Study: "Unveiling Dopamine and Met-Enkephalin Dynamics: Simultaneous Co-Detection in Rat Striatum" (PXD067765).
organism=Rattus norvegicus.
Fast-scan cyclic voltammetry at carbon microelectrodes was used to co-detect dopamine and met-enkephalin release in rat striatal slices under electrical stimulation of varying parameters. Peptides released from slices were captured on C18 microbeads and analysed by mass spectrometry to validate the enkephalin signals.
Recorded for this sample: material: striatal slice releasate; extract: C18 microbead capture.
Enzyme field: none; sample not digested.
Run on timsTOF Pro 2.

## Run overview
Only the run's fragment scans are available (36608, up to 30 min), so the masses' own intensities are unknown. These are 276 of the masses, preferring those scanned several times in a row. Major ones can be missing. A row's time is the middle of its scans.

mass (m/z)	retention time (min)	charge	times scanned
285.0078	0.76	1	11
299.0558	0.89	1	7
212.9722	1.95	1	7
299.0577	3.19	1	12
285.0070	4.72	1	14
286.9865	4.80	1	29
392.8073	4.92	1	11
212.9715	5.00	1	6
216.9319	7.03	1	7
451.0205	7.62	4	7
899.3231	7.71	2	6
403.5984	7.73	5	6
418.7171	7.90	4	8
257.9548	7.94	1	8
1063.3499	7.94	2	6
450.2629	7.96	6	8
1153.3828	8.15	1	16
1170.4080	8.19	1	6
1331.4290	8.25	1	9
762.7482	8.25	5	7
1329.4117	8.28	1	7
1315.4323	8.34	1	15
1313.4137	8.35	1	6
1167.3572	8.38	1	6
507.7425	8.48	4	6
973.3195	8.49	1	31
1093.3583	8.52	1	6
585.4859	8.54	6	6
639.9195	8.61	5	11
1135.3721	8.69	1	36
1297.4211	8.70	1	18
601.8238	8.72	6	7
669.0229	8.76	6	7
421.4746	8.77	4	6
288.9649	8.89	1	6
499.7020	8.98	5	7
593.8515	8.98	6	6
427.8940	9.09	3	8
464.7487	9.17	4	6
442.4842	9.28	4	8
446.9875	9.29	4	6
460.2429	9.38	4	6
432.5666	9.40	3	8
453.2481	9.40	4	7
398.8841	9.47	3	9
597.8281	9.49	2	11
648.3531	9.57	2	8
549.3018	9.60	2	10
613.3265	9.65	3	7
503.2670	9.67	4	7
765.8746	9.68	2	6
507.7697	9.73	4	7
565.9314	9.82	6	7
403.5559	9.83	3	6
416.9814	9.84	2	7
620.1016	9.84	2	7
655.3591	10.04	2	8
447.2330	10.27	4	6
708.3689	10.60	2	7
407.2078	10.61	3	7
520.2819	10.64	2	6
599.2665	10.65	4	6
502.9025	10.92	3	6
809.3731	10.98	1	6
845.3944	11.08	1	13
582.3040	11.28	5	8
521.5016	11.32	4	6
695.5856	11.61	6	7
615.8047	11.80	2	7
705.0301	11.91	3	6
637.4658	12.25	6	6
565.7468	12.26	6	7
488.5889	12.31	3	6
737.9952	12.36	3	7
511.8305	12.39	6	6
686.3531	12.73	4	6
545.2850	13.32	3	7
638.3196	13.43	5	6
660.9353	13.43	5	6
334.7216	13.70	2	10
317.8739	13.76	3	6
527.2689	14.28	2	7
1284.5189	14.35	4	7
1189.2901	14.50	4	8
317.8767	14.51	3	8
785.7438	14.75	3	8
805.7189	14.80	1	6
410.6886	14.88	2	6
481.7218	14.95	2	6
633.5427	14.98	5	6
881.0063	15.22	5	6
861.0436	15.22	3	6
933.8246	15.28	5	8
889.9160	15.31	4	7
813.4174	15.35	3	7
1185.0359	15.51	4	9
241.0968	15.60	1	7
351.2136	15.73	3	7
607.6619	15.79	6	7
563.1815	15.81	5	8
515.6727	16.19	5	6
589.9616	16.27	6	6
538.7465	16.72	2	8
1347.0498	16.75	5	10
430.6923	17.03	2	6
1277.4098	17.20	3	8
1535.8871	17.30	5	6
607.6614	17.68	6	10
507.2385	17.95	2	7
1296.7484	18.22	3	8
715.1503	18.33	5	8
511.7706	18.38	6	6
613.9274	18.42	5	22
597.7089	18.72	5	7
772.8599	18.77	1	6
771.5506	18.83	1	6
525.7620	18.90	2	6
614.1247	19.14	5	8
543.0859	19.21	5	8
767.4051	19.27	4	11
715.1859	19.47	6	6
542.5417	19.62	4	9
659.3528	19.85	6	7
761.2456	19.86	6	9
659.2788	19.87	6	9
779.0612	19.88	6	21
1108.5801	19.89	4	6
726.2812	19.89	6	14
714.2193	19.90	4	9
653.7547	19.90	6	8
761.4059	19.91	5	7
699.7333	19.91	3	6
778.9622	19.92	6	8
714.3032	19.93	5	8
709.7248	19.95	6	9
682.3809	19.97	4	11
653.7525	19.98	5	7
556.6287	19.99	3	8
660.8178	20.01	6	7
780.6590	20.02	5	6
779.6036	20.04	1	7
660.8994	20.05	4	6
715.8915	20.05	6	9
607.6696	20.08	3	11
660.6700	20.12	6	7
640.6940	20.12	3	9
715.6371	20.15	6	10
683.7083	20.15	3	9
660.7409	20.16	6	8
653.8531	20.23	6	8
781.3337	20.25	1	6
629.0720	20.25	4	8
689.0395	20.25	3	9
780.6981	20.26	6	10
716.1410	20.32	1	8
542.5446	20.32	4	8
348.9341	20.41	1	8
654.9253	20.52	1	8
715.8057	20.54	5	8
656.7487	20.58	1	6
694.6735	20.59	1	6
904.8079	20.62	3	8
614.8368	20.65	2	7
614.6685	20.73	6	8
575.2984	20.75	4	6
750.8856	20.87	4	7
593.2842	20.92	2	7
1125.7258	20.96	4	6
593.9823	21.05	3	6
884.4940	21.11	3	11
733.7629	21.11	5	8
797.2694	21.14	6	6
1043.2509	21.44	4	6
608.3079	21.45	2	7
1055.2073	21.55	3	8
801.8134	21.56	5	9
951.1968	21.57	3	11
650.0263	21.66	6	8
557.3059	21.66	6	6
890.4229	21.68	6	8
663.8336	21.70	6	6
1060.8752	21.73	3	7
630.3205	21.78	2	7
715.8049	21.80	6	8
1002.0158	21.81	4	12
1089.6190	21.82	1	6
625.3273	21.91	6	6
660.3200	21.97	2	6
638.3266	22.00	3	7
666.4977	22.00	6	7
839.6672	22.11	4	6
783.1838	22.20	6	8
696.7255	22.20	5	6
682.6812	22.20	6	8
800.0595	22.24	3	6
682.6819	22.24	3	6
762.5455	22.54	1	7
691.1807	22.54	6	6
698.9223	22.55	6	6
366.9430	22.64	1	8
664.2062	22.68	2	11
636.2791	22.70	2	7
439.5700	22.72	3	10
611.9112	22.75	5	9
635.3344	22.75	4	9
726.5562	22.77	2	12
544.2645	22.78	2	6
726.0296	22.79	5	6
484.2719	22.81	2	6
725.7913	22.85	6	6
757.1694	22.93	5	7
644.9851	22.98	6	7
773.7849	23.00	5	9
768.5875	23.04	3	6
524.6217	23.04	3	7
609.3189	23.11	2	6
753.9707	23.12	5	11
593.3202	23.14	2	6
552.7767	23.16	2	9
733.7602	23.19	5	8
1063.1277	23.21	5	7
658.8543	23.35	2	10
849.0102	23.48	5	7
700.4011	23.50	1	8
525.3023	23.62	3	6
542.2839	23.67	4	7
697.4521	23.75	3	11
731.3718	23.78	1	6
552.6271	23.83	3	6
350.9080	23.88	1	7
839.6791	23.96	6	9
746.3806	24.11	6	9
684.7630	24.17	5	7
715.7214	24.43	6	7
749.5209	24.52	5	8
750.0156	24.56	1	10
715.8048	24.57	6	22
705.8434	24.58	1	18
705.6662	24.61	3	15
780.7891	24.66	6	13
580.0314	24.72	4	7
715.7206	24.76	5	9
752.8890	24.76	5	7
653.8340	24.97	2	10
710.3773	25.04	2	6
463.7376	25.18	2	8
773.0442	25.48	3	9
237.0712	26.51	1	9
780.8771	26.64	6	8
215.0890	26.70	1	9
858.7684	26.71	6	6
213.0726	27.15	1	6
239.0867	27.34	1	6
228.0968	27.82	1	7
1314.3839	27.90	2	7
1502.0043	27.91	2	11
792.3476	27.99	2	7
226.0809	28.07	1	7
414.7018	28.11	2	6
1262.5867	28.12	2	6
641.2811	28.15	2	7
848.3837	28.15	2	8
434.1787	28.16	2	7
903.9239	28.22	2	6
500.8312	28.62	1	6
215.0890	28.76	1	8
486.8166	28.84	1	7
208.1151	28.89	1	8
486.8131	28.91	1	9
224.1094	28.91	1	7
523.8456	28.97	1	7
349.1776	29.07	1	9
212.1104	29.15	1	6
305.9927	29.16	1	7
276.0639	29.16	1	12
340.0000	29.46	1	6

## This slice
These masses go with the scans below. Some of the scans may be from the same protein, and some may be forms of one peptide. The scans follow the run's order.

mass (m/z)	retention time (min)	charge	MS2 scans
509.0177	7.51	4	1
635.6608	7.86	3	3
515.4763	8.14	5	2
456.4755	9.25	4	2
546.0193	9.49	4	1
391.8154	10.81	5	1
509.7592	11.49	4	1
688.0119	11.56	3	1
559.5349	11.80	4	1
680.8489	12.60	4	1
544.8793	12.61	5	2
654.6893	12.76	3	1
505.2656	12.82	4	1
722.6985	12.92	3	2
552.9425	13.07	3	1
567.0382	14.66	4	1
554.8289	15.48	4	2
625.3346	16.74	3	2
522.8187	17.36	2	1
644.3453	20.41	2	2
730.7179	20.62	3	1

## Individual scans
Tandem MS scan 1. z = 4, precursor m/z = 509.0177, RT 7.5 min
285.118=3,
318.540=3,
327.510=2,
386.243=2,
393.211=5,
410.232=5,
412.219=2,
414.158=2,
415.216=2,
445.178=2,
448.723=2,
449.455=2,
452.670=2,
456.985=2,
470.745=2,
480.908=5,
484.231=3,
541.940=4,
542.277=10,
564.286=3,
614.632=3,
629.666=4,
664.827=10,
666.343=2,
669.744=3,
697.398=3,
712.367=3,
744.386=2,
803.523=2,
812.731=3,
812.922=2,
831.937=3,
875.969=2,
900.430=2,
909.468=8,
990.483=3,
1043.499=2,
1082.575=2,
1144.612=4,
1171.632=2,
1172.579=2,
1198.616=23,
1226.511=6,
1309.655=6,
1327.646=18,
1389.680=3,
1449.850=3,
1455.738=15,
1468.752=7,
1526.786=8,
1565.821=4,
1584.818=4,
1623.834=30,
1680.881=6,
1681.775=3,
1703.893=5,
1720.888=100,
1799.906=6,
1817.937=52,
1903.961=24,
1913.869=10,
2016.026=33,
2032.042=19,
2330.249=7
Annotated peaks: y2 = 285.118, y3 = 414.158, y7 = 900.430, y9^2+ = 564.286, y10 = 1198.616, y11 = 1327.646, y12 = 1455.738, y13 = 1526.786, y14 = 1623.834, y14^3+ = 541.940, y15 = 1720.888, y16 = 1817.937, y16^2+ = 909.468, b4 = 410.232, y11-18 = 1309.655, y15-17 = 1703.893, y16-18 = 1799.906, b4-17 = 393.211, int. RTK = 386.243
Likeliest peptide: KSPPPAKEAARTKEKEEH
Confidence: confident
Other contenders: none

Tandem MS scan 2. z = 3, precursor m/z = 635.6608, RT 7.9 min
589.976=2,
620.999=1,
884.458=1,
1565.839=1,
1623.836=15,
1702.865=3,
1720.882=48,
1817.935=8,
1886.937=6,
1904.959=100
Compared with scan 1, the neutral mass is about 128.08 Da lighter. The peaks in common include scan 1's y14, y15 and y16.
Annotated peaks: y14 = 1623.836, y15 = 1720.882, y16 = 1817.935, y15-18 = 1702.865, precursor = 1904.959
Likeliest peptide: SPPPAKEAARTKEKEEH
Confidence: possible
Other contenders: none

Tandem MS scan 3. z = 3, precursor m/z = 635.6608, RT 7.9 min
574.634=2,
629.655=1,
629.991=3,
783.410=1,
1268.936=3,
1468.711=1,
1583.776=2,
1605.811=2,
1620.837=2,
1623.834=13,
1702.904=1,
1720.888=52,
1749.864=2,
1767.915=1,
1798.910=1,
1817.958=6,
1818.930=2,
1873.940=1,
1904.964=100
Compared with scan 1, this peptide measures about 128.08 Da lighter. The peaks in common include scan 1's y14, y15 and y16.
Annotated peaks: y14 = 1623.834, y15 = 1720.888, y16 = 1817.958, b15 = 1620.837, b16 = 1749.864, y14-18 = 1605.811, y15-18 = 1702.904, precursor-18^3+ = 629.655, precursor-17^3+ = 629.991, precursor = 1904.964
Likeliest peptide: SPPPAKEAARTKEKEEH
Confidence: probable
Other contenders: none

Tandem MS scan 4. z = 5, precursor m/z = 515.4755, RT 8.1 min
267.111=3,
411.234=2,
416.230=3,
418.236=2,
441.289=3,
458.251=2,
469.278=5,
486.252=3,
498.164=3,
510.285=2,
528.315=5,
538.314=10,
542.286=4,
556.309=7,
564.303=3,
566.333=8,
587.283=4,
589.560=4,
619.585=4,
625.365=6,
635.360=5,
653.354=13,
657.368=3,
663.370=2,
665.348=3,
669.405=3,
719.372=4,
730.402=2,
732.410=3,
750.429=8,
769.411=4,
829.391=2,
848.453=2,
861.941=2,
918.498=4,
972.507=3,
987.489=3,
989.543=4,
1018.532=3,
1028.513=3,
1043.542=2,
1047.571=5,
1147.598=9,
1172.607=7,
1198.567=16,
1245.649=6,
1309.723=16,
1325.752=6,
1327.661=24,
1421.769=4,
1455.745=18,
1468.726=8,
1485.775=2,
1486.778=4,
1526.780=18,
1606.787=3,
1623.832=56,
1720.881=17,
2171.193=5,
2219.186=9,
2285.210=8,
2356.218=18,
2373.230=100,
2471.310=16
Against scan 1, the neutral mass is about 540.30 Da heavier. The peaks in common include scan 1's y11, y12, y13, y14 and y15.
Annotated peaks: y9^2+ = 564.303, y10 = 1198.567, y11 = 1327.661, y12 = 1455.745, y13 = 1526.780, y14 = 1623.832, y15 = 1720.881, y19^3+ = 730.402, y21 = 2373.230, b6 = 669.405, b10 = 1047.571, b12^3+ = 416.230, y2-18 = 267.111, y12-18^2+ = 719.372, y14-17 = 1606.787, y19-18 = 2171.193, y21-17 = 2356.218, b8-18^2+ = 418.236, b15-18^2+ = 750.429, int. SPRK = 469.278, int. PRKSP = 566.333
Likeliest peptide: TVSPRKSPPPAKEAARTKEKEEH
Confidence: probable
Other contenders: none

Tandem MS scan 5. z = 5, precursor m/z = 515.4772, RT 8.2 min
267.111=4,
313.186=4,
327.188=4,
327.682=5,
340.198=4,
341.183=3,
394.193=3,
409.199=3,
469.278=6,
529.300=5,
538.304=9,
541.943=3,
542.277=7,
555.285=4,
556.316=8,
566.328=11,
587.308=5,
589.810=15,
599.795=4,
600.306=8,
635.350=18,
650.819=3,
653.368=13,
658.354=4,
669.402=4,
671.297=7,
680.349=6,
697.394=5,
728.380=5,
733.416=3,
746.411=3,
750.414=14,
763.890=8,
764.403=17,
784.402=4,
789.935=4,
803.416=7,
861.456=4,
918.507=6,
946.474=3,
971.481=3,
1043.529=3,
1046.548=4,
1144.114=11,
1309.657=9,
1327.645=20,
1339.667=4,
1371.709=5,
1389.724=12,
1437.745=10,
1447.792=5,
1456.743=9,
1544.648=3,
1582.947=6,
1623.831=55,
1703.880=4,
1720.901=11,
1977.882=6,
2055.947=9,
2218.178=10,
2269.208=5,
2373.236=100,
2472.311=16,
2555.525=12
The same precursor as scan 4 and at about the same time. Recurring here: that scan's b6, y11, y14, y15 and y21.
Annotated peaks: y5 = 671.297, y10^2+ = 599.795, y11 = 1327.645, y12^2+ = 728.380, y13^2+ = 763.890, y14 = 1623.831, y14^3+ = 541.943, y15 = 1720.901, y21 = 2373.236, y22 = 2472.311, b6 = 669.402, y2-18 = 267.111, y9-18^2+ = 555.285, y11-18 = 1309.657, y12-18 = 1437.745, y14-18^2+ = 803.416, y15-17 = 1703.880, y20-17 = 2269.208, b15-18^2+ = 750.414, int. KSP = 313.186, int. SPRK = 469.278, int. PRKSP = 566.328
Likeliest peptide: TVSPRKSPPPAKEAARTKEKEEH
Confidence: confident
Other contenders: none

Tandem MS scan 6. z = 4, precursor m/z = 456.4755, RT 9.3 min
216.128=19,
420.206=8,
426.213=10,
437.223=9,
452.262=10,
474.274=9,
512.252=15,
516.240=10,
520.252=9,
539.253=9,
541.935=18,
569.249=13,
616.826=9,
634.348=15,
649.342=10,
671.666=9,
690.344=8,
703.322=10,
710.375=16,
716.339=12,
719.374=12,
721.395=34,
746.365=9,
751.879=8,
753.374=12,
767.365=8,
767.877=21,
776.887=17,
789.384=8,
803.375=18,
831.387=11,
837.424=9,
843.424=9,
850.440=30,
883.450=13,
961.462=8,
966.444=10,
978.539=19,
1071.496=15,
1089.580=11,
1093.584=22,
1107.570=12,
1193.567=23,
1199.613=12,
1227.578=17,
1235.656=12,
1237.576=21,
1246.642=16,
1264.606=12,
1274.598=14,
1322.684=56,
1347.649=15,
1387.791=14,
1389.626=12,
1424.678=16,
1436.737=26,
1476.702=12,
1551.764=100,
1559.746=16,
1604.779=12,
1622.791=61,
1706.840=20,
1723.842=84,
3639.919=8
Annotated peaks: y5 = 634.348, y6 = 721.395, y7 = 850.440, y8 = 978.539, y9 = 1107.570, y10 = 1235.656, y11 = 1322.684, y12 = 1436.737, y13 = 1551.764, y14 = 1622.791, y15 = 1723.842, b7 = 716.339, y2-18 = 216.128, y9-18 = 1089.580, y12-17^2+ = 710.375, y13-18^2+ = 767.365, y13-17^2+ = 767.877, y14-18 = 1604.779, y14-17^2+ = 803.375, y15-17 = 1706.840, int. ESRF = 520.252
Likeliest peptide: VTADNSKEKESRFPSK
Confidence: probable
Other contenders: none

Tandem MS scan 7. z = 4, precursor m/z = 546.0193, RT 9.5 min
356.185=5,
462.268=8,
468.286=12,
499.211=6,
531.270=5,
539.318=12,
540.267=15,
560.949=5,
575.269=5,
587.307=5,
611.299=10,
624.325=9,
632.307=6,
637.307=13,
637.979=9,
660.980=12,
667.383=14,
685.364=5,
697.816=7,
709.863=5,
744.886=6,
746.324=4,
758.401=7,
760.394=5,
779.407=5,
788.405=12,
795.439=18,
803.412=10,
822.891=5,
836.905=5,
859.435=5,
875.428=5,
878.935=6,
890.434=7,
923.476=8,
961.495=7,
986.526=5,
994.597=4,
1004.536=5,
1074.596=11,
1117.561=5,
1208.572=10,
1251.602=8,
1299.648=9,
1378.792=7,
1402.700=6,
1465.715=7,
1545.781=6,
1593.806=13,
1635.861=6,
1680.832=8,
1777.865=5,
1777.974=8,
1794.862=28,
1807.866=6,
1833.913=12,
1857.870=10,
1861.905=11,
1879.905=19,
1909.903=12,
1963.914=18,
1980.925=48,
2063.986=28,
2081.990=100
Compared with scan 6, this peptide measures about 358.18 Da heavier. Shifted by that mass: scan 6's y9 to 1465.715 (y13 here), y10 to 1593.806 (y14 here), y11 to 1680.832 (y15 here), y13 to 1909.903 (y17 here), y14 to 1980.925 (y18 here).
Annotated peaks: y10^2+ = 540.267, y11 = 1208.572, y13 = 1465.715, y14 = 1593.806, y15 = 1680.832, y15^3+ = 560.949, y16 = 1794.862, y17 = 1909.903, y17^3+ = 637.307, y18 = 1980.925, y18^3+ = 660.980, y19 = 2081.990, y6-17 = 575.269, y10-18^2+ = 531.270, y14-18^2+ = 788.405, y16-17 = 1777.865, y18-17 = 1963.914, y19-18 = 2063.986
Likeliest peptide: VTADNSKEKESRFPSKSSPS
Confidence: likely
Other contenders: none

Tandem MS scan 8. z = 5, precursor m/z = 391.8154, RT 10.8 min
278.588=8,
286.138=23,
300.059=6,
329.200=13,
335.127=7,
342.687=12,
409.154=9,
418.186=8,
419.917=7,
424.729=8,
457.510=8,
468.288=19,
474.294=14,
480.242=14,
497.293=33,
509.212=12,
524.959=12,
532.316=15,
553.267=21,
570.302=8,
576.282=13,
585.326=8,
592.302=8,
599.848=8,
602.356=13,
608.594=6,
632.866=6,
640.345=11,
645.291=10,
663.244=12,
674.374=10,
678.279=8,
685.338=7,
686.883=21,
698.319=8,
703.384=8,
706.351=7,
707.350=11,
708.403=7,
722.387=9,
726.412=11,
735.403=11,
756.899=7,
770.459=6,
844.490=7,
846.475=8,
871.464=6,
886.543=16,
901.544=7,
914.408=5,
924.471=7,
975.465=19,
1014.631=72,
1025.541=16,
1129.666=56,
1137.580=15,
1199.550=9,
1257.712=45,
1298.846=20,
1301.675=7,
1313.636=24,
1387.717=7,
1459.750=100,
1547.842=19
Annotated peaks: y4 = 474.294, y5 = 602.356, y7 = 886.543, y8 = 1014.631, y9 = 1129.666, y10 = 1257.712, y10^3+ = 419.917, y11^2+ = 686.883, y12 = 1459.750, y13^3+ = 524.959, b2 = 286.138, b6 = 698.319, y5-17 = 585.326
Likeliest peptide: [Acetyl]-SRPLSDQDKRKQISVR
Confidence: confident
Other contenders: none

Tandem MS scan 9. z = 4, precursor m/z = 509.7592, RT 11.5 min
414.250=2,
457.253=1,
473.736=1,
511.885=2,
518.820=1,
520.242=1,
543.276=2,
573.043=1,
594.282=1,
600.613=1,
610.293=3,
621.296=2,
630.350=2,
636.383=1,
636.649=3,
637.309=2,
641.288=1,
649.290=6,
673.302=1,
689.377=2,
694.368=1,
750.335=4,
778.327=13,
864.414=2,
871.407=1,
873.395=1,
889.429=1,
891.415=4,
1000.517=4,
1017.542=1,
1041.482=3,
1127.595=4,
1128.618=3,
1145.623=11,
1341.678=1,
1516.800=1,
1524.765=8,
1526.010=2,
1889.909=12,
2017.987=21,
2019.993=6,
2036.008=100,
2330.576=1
Annotated peaks: y5 = 689.377, y7^2+ = 473.736, y8 = 1017.542, y9 = 1145.623, y11^2+ = 694.368, y12 = 1516.800, b4 = 520.242, b5 = 649.290, b6 = 778.327, b7 = 891.415, b10^2+ = 610.293, b15 = 1889.909, y8-17 = 1000.517, y9-18 = 1127.595, y9-17 = 1128.618, b7-18 = 873.395, a5 = 621.296, a6 = 750.335, precursor = 2036.008, int. EERK = 543.276
Likeliest peptide: SRFEEEIKAEQEERKK
Confidence: confident
Other contenders: none

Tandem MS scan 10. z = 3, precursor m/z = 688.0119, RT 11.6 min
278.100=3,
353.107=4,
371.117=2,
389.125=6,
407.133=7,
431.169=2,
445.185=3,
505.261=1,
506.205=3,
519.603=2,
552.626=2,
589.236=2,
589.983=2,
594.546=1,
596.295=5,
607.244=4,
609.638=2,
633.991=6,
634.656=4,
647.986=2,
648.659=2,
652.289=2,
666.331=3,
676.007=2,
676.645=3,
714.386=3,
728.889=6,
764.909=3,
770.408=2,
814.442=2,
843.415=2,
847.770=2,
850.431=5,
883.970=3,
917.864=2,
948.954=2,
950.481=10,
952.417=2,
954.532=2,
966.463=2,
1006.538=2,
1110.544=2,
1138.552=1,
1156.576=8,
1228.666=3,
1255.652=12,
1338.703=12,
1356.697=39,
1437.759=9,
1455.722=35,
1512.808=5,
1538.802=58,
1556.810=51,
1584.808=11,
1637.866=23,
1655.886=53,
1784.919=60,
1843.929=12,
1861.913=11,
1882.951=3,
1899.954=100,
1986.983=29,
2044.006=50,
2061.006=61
Annotated peaks: y3 = 278.100, y4 = 407.133, y5 = 506.205, y6 = 607.244, y17 = 1861.913, b8 = 954.532, b12 = 1356.697, b14 = 1556.810, b15 = 1655.886, b16 = 1784.919, b17 = 1899.954, b17^2+ = 950.481, b18 = 1986.983, y4-18 = 389.125, y6-18 = 589.236, b12-18 = 1338.703, b13-18 = 1437.759, b14-18 = 1538.802, b14-17^2+ = 770.408, b15-18 = 1637.866, b16-18^2+ = 883.970, b17-17 = 1882.951, int. EDSV = 431.169, int. TVED = 445.185
Likeliest peptide: TVPKKREDSVSEVTVEDSG
Confidence: confident
Other contenders: none

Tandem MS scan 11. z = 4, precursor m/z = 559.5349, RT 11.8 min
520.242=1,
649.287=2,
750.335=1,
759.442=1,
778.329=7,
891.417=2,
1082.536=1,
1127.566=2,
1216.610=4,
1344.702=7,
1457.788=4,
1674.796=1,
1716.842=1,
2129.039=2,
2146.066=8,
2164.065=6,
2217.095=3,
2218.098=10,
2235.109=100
Against scan 9, the neutral mass is about 199.10 Da heavier. The peaks in common include that scan's b4, b5, b6 and b7. Moved by the same mass: that scan's y9 to 1344.702 (y11 here).
Annotated peaks: y6 = 759.442, y10 = 1216.610, y11 = 1344.702, y12 = 1457.788, b4 = 520.242, b5 = 649.287, b6 = 778.329, b7 = 891.417, b17 = 2146.066, y9-18 = 1127.566, b17-17 = 2129.039, a6 = 750.335, precursor = 2235.109
Likeliest peptide: SRFEEEIKAEQEERKKQA
Confidence: probable
Other contenders: none

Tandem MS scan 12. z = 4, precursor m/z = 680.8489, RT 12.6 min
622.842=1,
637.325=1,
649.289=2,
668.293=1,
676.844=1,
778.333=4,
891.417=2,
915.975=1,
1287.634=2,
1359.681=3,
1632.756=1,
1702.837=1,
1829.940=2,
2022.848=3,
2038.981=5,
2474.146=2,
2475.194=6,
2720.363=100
Relative to scan 11, this peptide measures about 485.26 Da heavier. Shared peaks include that scan's b5, b6 and b7. Shifted by that mass: that scan's y11 to 1829.940 (y15 here).
Annotated peaks: y10^2+ = 622.842, y15 = 1829.940, b5 = 649.289, b6 = 778.333, b7 = 891.417, b20 = 2475.194, b21^2+ = 1287.634, precursor = 2720.363
Likeliest peptide: SRFEEEIKAEQEERKKQAEEVK
Confidence: probable
Other contenders: none

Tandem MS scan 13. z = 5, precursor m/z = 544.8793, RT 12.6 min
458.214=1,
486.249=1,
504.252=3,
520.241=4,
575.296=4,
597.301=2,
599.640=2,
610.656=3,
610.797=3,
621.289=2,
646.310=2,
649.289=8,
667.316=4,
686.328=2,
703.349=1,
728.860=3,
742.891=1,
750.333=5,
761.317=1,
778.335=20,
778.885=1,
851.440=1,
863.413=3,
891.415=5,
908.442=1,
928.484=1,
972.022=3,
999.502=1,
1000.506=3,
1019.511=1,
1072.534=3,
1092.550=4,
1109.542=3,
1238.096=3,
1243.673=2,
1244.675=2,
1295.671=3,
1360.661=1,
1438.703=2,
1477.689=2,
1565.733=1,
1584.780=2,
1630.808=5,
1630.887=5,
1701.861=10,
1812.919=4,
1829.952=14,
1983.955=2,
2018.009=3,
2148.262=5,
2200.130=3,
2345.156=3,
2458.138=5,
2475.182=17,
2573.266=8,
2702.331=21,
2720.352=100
Same neutral mass as scan 12, at another charge and at about the same time. The peaks in common include scan 12's b5, b6, b7, b20 and y15.
Annotated peaks: y4 = 504.252, y5 = 575.296, y6 = 703.349, y10 = 1244.675, y13 = 1630.808, y14 = 1701.861, y14^2+ = 851.440, y15 = 1829.952, y15^3+ = 610.656, y16^2+ = 972.022, b4 = 520.241, b5 = 649.289, b6 = 778.335, b7 = 891.415, b8 = 1019.511, b16 = 2018.009, b20 = 2475.182, b20^2+ = 1238.096, y4-18 = 486.249, y6-17 = 686.328, y12-17^2+ = 742.891, y15-17 = 1812.919, y18-17^2+ = 1092.550, b6-17 = 761.317, b9-18 = 1072.534, b16-18^2+ = 1000.506, b20-17 = 2458.138, a5 = 621.289, a6 = 750.333, a7 = 863.413, precursor = 2720.352
Likeliest peptide: SRFEEEIKAEQEERKKQAEEVK
Confidence: confident
Other contenders: none

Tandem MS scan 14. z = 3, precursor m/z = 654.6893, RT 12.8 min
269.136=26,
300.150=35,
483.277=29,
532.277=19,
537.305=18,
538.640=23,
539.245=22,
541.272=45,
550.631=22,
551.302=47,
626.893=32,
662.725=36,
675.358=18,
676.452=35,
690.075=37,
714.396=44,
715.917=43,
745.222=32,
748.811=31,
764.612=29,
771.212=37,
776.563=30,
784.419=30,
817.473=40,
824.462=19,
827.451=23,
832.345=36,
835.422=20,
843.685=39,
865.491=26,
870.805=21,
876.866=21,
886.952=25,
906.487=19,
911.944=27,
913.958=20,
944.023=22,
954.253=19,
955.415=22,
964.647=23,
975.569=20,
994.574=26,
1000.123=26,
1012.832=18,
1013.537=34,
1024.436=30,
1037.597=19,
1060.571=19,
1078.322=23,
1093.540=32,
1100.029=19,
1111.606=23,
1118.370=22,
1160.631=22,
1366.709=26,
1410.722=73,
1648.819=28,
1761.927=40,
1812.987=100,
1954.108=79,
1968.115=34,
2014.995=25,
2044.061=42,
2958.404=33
Annotated peaks: none made
Likeliest peptide: unknown

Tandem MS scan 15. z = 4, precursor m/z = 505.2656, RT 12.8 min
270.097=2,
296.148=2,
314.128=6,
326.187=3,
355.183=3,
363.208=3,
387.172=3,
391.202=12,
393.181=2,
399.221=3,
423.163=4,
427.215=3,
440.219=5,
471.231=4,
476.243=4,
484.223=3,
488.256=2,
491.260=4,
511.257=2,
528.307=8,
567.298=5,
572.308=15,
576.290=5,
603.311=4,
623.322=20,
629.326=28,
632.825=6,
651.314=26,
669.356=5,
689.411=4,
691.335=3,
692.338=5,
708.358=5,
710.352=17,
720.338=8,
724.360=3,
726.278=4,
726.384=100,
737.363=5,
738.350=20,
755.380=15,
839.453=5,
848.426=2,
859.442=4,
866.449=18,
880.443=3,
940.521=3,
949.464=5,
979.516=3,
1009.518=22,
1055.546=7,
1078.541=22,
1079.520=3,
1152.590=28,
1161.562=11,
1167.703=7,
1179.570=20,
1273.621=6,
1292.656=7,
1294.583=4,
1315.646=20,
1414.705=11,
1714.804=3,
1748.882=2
Annotated peaks: y5 = 572.308, y6 = 629.326, y7 = 726.384, y8 = 839.453, y9 = 940.521, y10 = 1055.546, y11 = 1152.590, b3 = 391.202, b4 = 488.256, b5 = 651.314, b6 = 738.350, b7 = 866.449, b9 = 1078.541, b10 = 1179.570, b11 = 1292.656, b15^3+ = 567.298, y7-18 = 708.358, y7-17^2+ = 355.183, b4-17 = 471.231, b6-18 = 720.338, b7-18 = 848.426, b10-18 = 1161.562, a3 = 363.208, a5 = 623.322, a6 = 710.352, precursor^2+ = 1009.518, int. PDT = 314.128, int. PDTL = 427.215, int. PYSK = 476.243
Likeliest peptide: SRFPYSKPDTLPGPRKDG
Confidence: confident
Other contenders: none

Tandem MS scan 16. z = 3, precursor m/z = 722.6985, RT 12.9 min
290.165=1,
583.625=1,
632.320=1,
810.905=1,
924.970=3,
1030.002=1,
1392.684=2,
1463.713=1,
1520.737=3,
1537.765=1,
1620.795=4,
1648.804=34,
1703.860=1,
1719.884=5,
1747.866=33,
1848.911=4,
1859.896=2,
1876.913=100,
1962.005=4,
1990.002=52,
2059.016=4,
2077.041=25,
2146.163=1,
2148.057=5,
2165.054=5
Annotated peaks: y3 = 290.165, b11^2+ = 632.320, b12 = 1392.684, b13 = 1463.713, b14 = 1520.737, b15 = 1648.804, b16 = 1747.866, b17 = 1876.913, b18 = 1990.002, b19 = 2077.041, b17-17 = 1859.896, b19-18 = 2059.016, b19-18^2+ = 1030.002, a15 = 1620.795, a16 = 1719.884, a17 = 1848.911, a18 = 1962.005
Likeliest peptide: TAGVHRIREQDEAGQVEISA
Confidence: probable
Other contenders: none

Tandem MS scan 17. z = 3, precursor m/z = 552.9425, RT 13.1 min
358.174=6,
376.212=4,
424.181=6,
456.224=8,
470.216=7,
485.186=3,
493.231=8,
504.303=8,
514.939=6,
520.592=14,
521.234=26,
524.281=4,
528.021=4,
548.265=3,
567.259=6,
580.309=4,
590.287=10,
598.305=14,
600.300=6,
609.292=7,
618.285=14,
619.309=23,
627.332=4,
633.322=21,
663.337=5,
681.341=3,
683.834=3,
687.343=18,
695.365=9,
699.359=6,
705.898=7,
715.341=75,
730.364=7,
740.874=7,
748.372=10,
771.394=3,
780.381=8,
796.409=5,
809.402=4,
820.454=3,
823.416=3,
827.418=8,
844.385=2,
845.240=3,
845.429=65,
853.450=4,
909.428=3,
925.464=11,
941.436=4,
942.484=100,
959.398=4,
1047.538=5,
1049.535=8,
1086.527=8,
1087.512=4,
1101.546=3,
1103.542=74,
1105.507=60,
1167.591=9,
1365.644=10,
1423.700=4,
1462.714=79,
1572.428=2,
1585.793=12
Annotated peaks: y3 = 376.212, y4 = 504.303, y5 = 619.309, y6 = 748.372, y7 = 845.429, y8 = 942.484, y9 = 1105.507, y11 = 1365.644, y12 = 1462.714, y13^2+ = 780.381, y13^3+ = 520.592, b6 = 715.341, b8 = 909.428, y6-18 = 730.364, y7-18 = 827.418, y8-17 = 925.464, y9-18 = 1087.512, y13-18^2+ = 771.394, a6 = 687.343, int. PPY = 358.174, int. PYY = 424.181, int. PEDK = 470.216, int. PPYY = 521.234, int. PEDKK = 598.305, int. PPPYY = 618.285, int. PPEDKK = 695.365, int. PEDKKT = 699.359
Likeliest peptide: PPPPYYPPEDKKTQ
Confidence: confident
Other contenders: none

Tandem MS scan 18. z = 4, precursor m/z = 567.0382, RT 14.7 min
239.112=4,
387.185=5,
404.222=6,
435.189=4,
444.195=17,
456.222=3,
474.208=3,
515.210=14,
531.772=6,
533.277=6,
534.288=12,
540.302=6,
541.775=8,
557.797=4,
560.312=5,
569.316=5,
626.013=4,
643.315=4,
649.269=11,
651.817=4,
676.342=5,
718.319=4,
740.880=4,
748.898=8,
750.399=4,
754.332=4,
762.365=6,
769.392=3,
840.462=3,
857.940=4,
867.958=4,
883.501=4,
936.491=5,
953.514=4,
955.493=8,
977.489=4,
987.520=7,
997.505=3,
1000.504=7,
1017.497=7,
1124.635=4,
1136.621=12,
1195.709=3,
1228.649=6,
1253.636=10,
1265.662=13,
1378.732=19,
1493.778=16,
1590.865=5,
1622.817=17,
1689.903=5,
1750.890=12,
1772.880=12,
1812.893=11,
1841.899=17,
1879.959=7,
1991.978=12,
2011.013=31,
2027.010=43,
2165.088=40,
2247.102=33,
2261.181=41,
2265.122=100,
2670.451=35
Annotated peaks: y9^2+ = 540.302, y10 = 1136.621, y11 = 1265.662, y12 = 1378.732, y13 = 1493.778, y14 = 1622.817, y15 = 1750.890, y16 = 1879.959, y17 = 2027.010, y17^3+ = 676.342, y18^4+ = 541.775, b2 = 239.112, b4 = 515.210, b5 = 643.315, b7^2+ = 444.195, b16^2+ = 977.489, b17 = 2011.013, y10-17^2+ = 560.312, b6-18 = 754.332, b7-18^2+ = 435.189, b17-17^2+ = 997.505, precursor = 2265.122, int. EKE = 387.185
Likeliest peptide: THFEKEDLEGHRTLFIGVH
Confidence: confident
Other contenders: none

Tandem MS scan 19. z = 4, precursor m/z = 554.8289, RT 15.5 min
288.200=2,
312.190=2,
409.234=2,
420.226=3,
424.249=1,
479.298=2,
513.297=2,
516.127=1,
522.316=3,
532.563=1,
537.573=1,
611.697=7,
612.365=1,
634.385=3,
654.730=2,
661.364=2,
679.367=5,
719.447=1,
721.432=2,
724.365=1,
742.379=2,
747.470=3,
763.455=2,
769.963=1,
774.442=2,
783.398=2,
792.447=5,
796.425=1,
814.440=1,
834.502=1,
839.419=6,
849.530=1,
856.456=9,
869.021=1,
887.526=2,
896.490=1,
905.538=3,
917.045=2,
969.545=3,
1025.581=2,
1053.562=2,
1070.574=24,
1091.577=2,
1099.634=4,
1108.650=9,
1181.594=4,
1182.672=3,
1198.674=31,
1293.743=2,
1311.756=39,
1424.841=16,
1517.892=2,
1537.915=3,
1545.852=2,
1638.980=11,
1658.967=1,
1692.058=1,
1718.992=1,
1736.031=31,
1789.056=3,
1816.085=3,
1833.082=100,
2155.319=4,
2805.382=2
Annotated peaks: y2 = 288.200, y7 = 856.456, y8 = 969.545, y9 = 1070.574, y10 = 1198.674, y11 = 1311.756, y12 = 1424.841, y13 = 1537.915, y14 = 1638.980, y15 = 1736.031, y16 = 1833.082, y16^2+ = 917.045, y16^3+ = 611.697, b7 = 679.367, b8 = 792.447, b9 = 905.538, y6-17 = 742.379, y7-17 = 839.419, y7-17^2+ = 420.226, y9-17 = 1053.562, y11-18 = 1293.743, y15-17 = 1718.992, y16-17 = 1816.085, b7-18 = 661.364, b8-18 = 774.442, b9-18 = 887.526, precursor^2+ = 1108.650, int. PTL = 312.190, int. PPTL = 409.234, int. KPPT = 424.249, int. PPTLI = 522.316, int. PKPPTL = 634.385
Likeliest peptide: ASPKPPTLIIKTIPGREELR
Confidence: confident
Other contenders: none

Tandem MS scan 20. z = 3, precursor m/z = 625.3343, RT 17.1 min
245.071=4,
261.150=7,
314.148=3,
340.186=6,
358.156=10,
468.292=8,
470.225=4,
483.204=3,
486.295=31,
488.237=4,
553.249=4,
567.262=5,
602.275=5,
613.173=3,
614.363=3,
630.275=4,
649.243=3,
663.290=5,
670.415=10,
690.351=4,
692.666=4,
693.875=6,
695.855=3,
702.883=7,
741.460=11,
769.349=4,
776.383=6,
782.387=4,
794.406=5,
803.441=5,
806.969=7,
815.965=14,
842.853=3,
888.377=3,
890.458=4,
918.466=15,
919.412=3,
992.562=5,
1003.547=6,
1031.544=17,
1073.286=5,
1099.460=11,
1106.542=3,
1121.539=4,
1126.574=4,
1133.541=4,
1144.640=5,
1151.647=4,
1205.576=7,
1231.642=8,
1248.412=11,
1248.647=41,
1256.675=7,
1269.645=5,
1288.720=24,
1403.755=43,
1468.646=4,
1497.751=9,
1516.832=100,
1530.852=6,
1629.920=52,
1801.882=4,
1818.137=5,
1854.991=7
Annotated peaks: y2 = 261.150, y4 = 486.295, y6 = 670.415, y7 = 741.460, y11 = 1288.720, y12 = 1403.755, y13 = 1516.832, y14 = 1629.920, b2 = 245.071, b3 = 358.156, b9 = 1133.541, b9^2+ = 567.262, y4-18 = 468.292, y12-17^2+ = 693.875, y14-17^2+ = 806.969, b7-17 = 888.377
Likeliest peptide: DEILDYRDLAALPKNK
Confidence: confident
Other contenders: none

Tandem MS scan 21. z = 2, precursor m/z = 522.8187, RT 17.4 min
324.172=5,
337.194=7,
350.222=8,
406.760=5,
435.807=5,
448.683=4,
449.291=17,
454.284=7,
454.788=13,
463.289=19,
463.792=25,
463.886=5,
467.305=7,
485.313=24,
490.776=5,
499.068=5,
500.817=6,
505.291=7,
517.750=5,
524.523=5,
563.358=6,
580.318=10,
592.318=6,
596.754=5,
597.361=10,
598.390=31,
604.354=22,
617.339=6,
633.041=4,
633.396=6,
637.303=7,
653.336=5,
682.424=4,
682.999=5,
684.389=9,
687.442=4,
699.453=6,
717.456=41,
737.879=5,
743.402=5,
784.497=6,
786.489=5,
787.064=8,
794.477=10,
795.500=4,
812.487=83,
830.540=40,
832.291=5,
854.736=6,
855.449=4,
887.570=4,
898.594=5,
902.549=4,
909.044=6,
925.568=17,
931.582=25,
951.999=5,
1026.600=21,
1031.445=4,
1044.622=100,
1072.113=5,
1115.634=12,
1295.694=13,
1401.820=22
Annotated peaks: y5 = 604.354, y6 = 717.456, y7 = 830.540, y8 = 931.582, b5 = 597.361, b6 = 684.389, b7 = 812.487, b7^2+ = 406.760, b8 = 925.568, b8^2+ = 463.289, y6-18 = 699.453, y6-18^2+ = 350.222, b7-18 = 794.477, b8-18^2+ = 454.284, b8-17^2+ = 454.788, a7 = 784.497, precursor = 1044.622, int. LRSK = 485.313
Likeliest peptide: [Acetyl]-ATLLRSKLT
Confidence: confident
Other contenders: none

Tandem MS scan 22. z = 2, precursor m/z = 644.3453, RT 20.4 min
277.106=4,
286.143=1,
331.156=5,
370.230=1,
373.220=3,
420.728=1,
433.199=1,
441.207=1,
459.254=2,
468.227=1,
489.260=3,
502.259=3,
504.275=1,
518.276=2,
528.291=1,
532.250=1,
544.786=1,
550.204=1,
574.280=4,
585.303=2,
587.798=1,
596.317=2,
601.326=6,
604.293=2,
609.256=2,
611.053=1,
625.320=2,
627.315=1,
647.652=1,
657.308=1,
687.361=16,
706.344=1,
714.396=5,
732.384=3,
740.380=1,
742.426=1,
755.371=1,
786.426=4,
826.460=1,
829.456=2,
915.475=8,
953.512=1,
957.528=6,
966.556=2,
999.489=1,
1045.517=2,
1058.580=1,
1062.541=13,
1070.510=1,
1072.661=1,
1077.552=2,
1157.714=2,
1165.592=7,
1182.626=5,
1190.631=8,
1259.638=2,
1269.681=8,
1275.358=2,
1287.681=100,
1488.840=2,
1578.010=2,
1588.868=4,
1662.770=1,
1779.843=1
Annotated peaks: y3 = 331.156, y4 = 459.254, y5 = 574.280, y6 = 687.361, y7 = 786.426, y8 = 915.475, y9 = 1062.541, y10 = 1190.631, b3 = 373.220, b4 = 502.259, b5 = 601.326, b6 = 714.396, b7 = 829.456, b8 = 957.528, b10 = 1182.626, y9-17 = 1045.517, b10-17 = 1165.592, precursor = 1287.681, int. FEVL = 489.260, int. KFEV = 504.275
Likeliest peptide: PKFEVLDKPQS
Confidence: confident
Other contenders: none

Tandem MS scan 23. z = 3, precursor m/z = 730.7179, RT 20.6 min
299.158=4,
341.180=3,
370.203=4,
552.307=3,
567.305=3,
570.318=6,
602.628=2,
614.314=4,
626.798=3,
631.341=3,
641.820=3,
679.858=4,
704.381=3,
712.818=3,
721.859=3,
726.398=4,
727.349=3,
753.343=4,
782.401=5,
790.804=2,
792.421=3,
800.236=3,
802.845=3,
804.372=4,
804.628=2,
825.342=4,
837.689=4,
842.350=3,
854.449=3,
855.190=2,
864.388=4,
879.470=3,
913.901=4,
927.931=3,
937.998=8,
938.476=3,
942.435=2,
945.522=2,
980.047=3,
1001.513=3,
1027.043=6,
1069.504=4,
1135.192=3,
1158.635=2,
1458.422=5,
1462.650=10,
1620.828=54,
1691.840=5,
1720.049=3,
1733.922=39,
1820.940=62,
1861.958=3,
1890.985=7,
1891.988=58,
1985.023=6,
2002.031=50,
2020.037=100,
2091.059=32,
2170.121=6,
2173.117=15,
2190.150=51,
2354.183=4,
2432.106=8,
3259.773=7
Annotated peaks: y6 = 726.398, y9 = 1158.635, y12^2+ = 782.401, y13 = 1620.828, y14 = 1733.922, y15 = 1820.940, y16 = 1891.988, y17 = 2020.037, y18 = 2091.059, b3 = 299.158, b4 = 370.203, b6 = 570.318, y16-17^2+ = 937.998, y17-18 = 2002.031, y17-18^2+ = 1001.513, b6-18 = 552.307, precursor = 2190.150
Likeliest peptide: VAQASLGEYLFERLTLKHD
Confidence: confident
Other contenders: none

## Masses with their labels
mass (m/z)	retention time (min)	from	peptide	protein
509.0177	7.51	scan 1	KSPPPAKEAARTKEKEEH	Sirt2
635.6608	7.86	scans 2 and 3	SPPPAKEAARTKEKEEH	Sirt2
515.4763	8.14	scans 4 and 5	TVSPRKSPPPAKEAARTKEKEEH	Sirt2
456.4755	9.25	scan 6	VTADNSKEKESRFPSK	Slc4a10
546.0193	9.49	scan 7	VTADNSKEKESRFPSKSSPS (uncertain)	Slc4a10, if the peptide is right
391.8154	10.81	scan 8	[Acetyl]-SRPLSDQDKRKQISVR	Pygm
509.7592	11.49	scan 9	SRFEEEIKAEQEERKK	Efhd2
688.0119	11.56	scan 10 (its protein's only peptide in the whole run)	TVPKKREDSVSEVTVEDSG	Uba5 (rests on one peptide)
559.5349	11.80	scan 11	SRFEEEIKAEQEERKKQA	Efhd2
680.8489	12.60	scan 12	SRFEEEIKAEQEERKKQAEEVK	Efhd2
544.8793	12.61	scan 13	SRFEEEIKAEQEERKKQAEEVK	Efhd2
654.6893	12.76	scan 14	unassigned	-
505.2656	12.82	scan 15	SRFPYSKPDTLPGPRKDG	Ablim2
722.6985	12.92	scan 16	TAGVHRIREQDEAGQVEISA	Hepacam
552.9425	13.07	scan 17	PPPPYYPPEDKKTQ	Wbp2
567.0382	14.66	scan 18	THFEKEDLEGHRTLFIGVH	Slc4a10
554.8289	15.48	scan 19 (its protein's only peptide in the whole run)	ASPKPPTLIIKTIPGREELR	Dlgap3 (rests on one peptide)
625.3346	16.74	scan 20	DEILDYRDLAALPKNK	Ablim2
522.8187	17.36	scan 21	[Acetyl]-ATLLRSKLT	Slc32a1
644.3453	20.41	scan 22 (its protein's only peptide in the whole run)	PKFEVLDKPQS	Atp5pf (rests on one peptide)
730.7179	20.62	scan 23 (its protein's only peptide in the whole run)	VAQASLGEYLFERLTLKHD	Ftl1 (or a close relative) (rests on one peptide)

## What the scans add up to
- Scans 1, 3, 4 and 5: 3 peptides of NAD-dependent protein deacetylase sirtuin-2 (Sirt2, Q5RJQ4). These scans cover residues 328-350 of its 350 residues. Scan 2 may belong here too.
- Scans 6 and 18: 2 peptides of Sodium-driven chloride bicarbonate exchanger (Slc4a10, Q80ZA5). These scans cover residues 35-53 and 1098-1113 of its 1117 residues. Scan 7 may belong here too.
- Scans 9, 11, 12 and 13: 3 peptides of EF-hand domain-containing protein D2 (Efhd2, Q4FZY0). These scans cover residues 204-225 of its 239 residues.
- Scans 15 and 20: 2 peptides of Actin-binding LIM protein 2 (Ablim2, Q6KC51). These scans cover residues 305-320 and 506-523 of its 612 residues.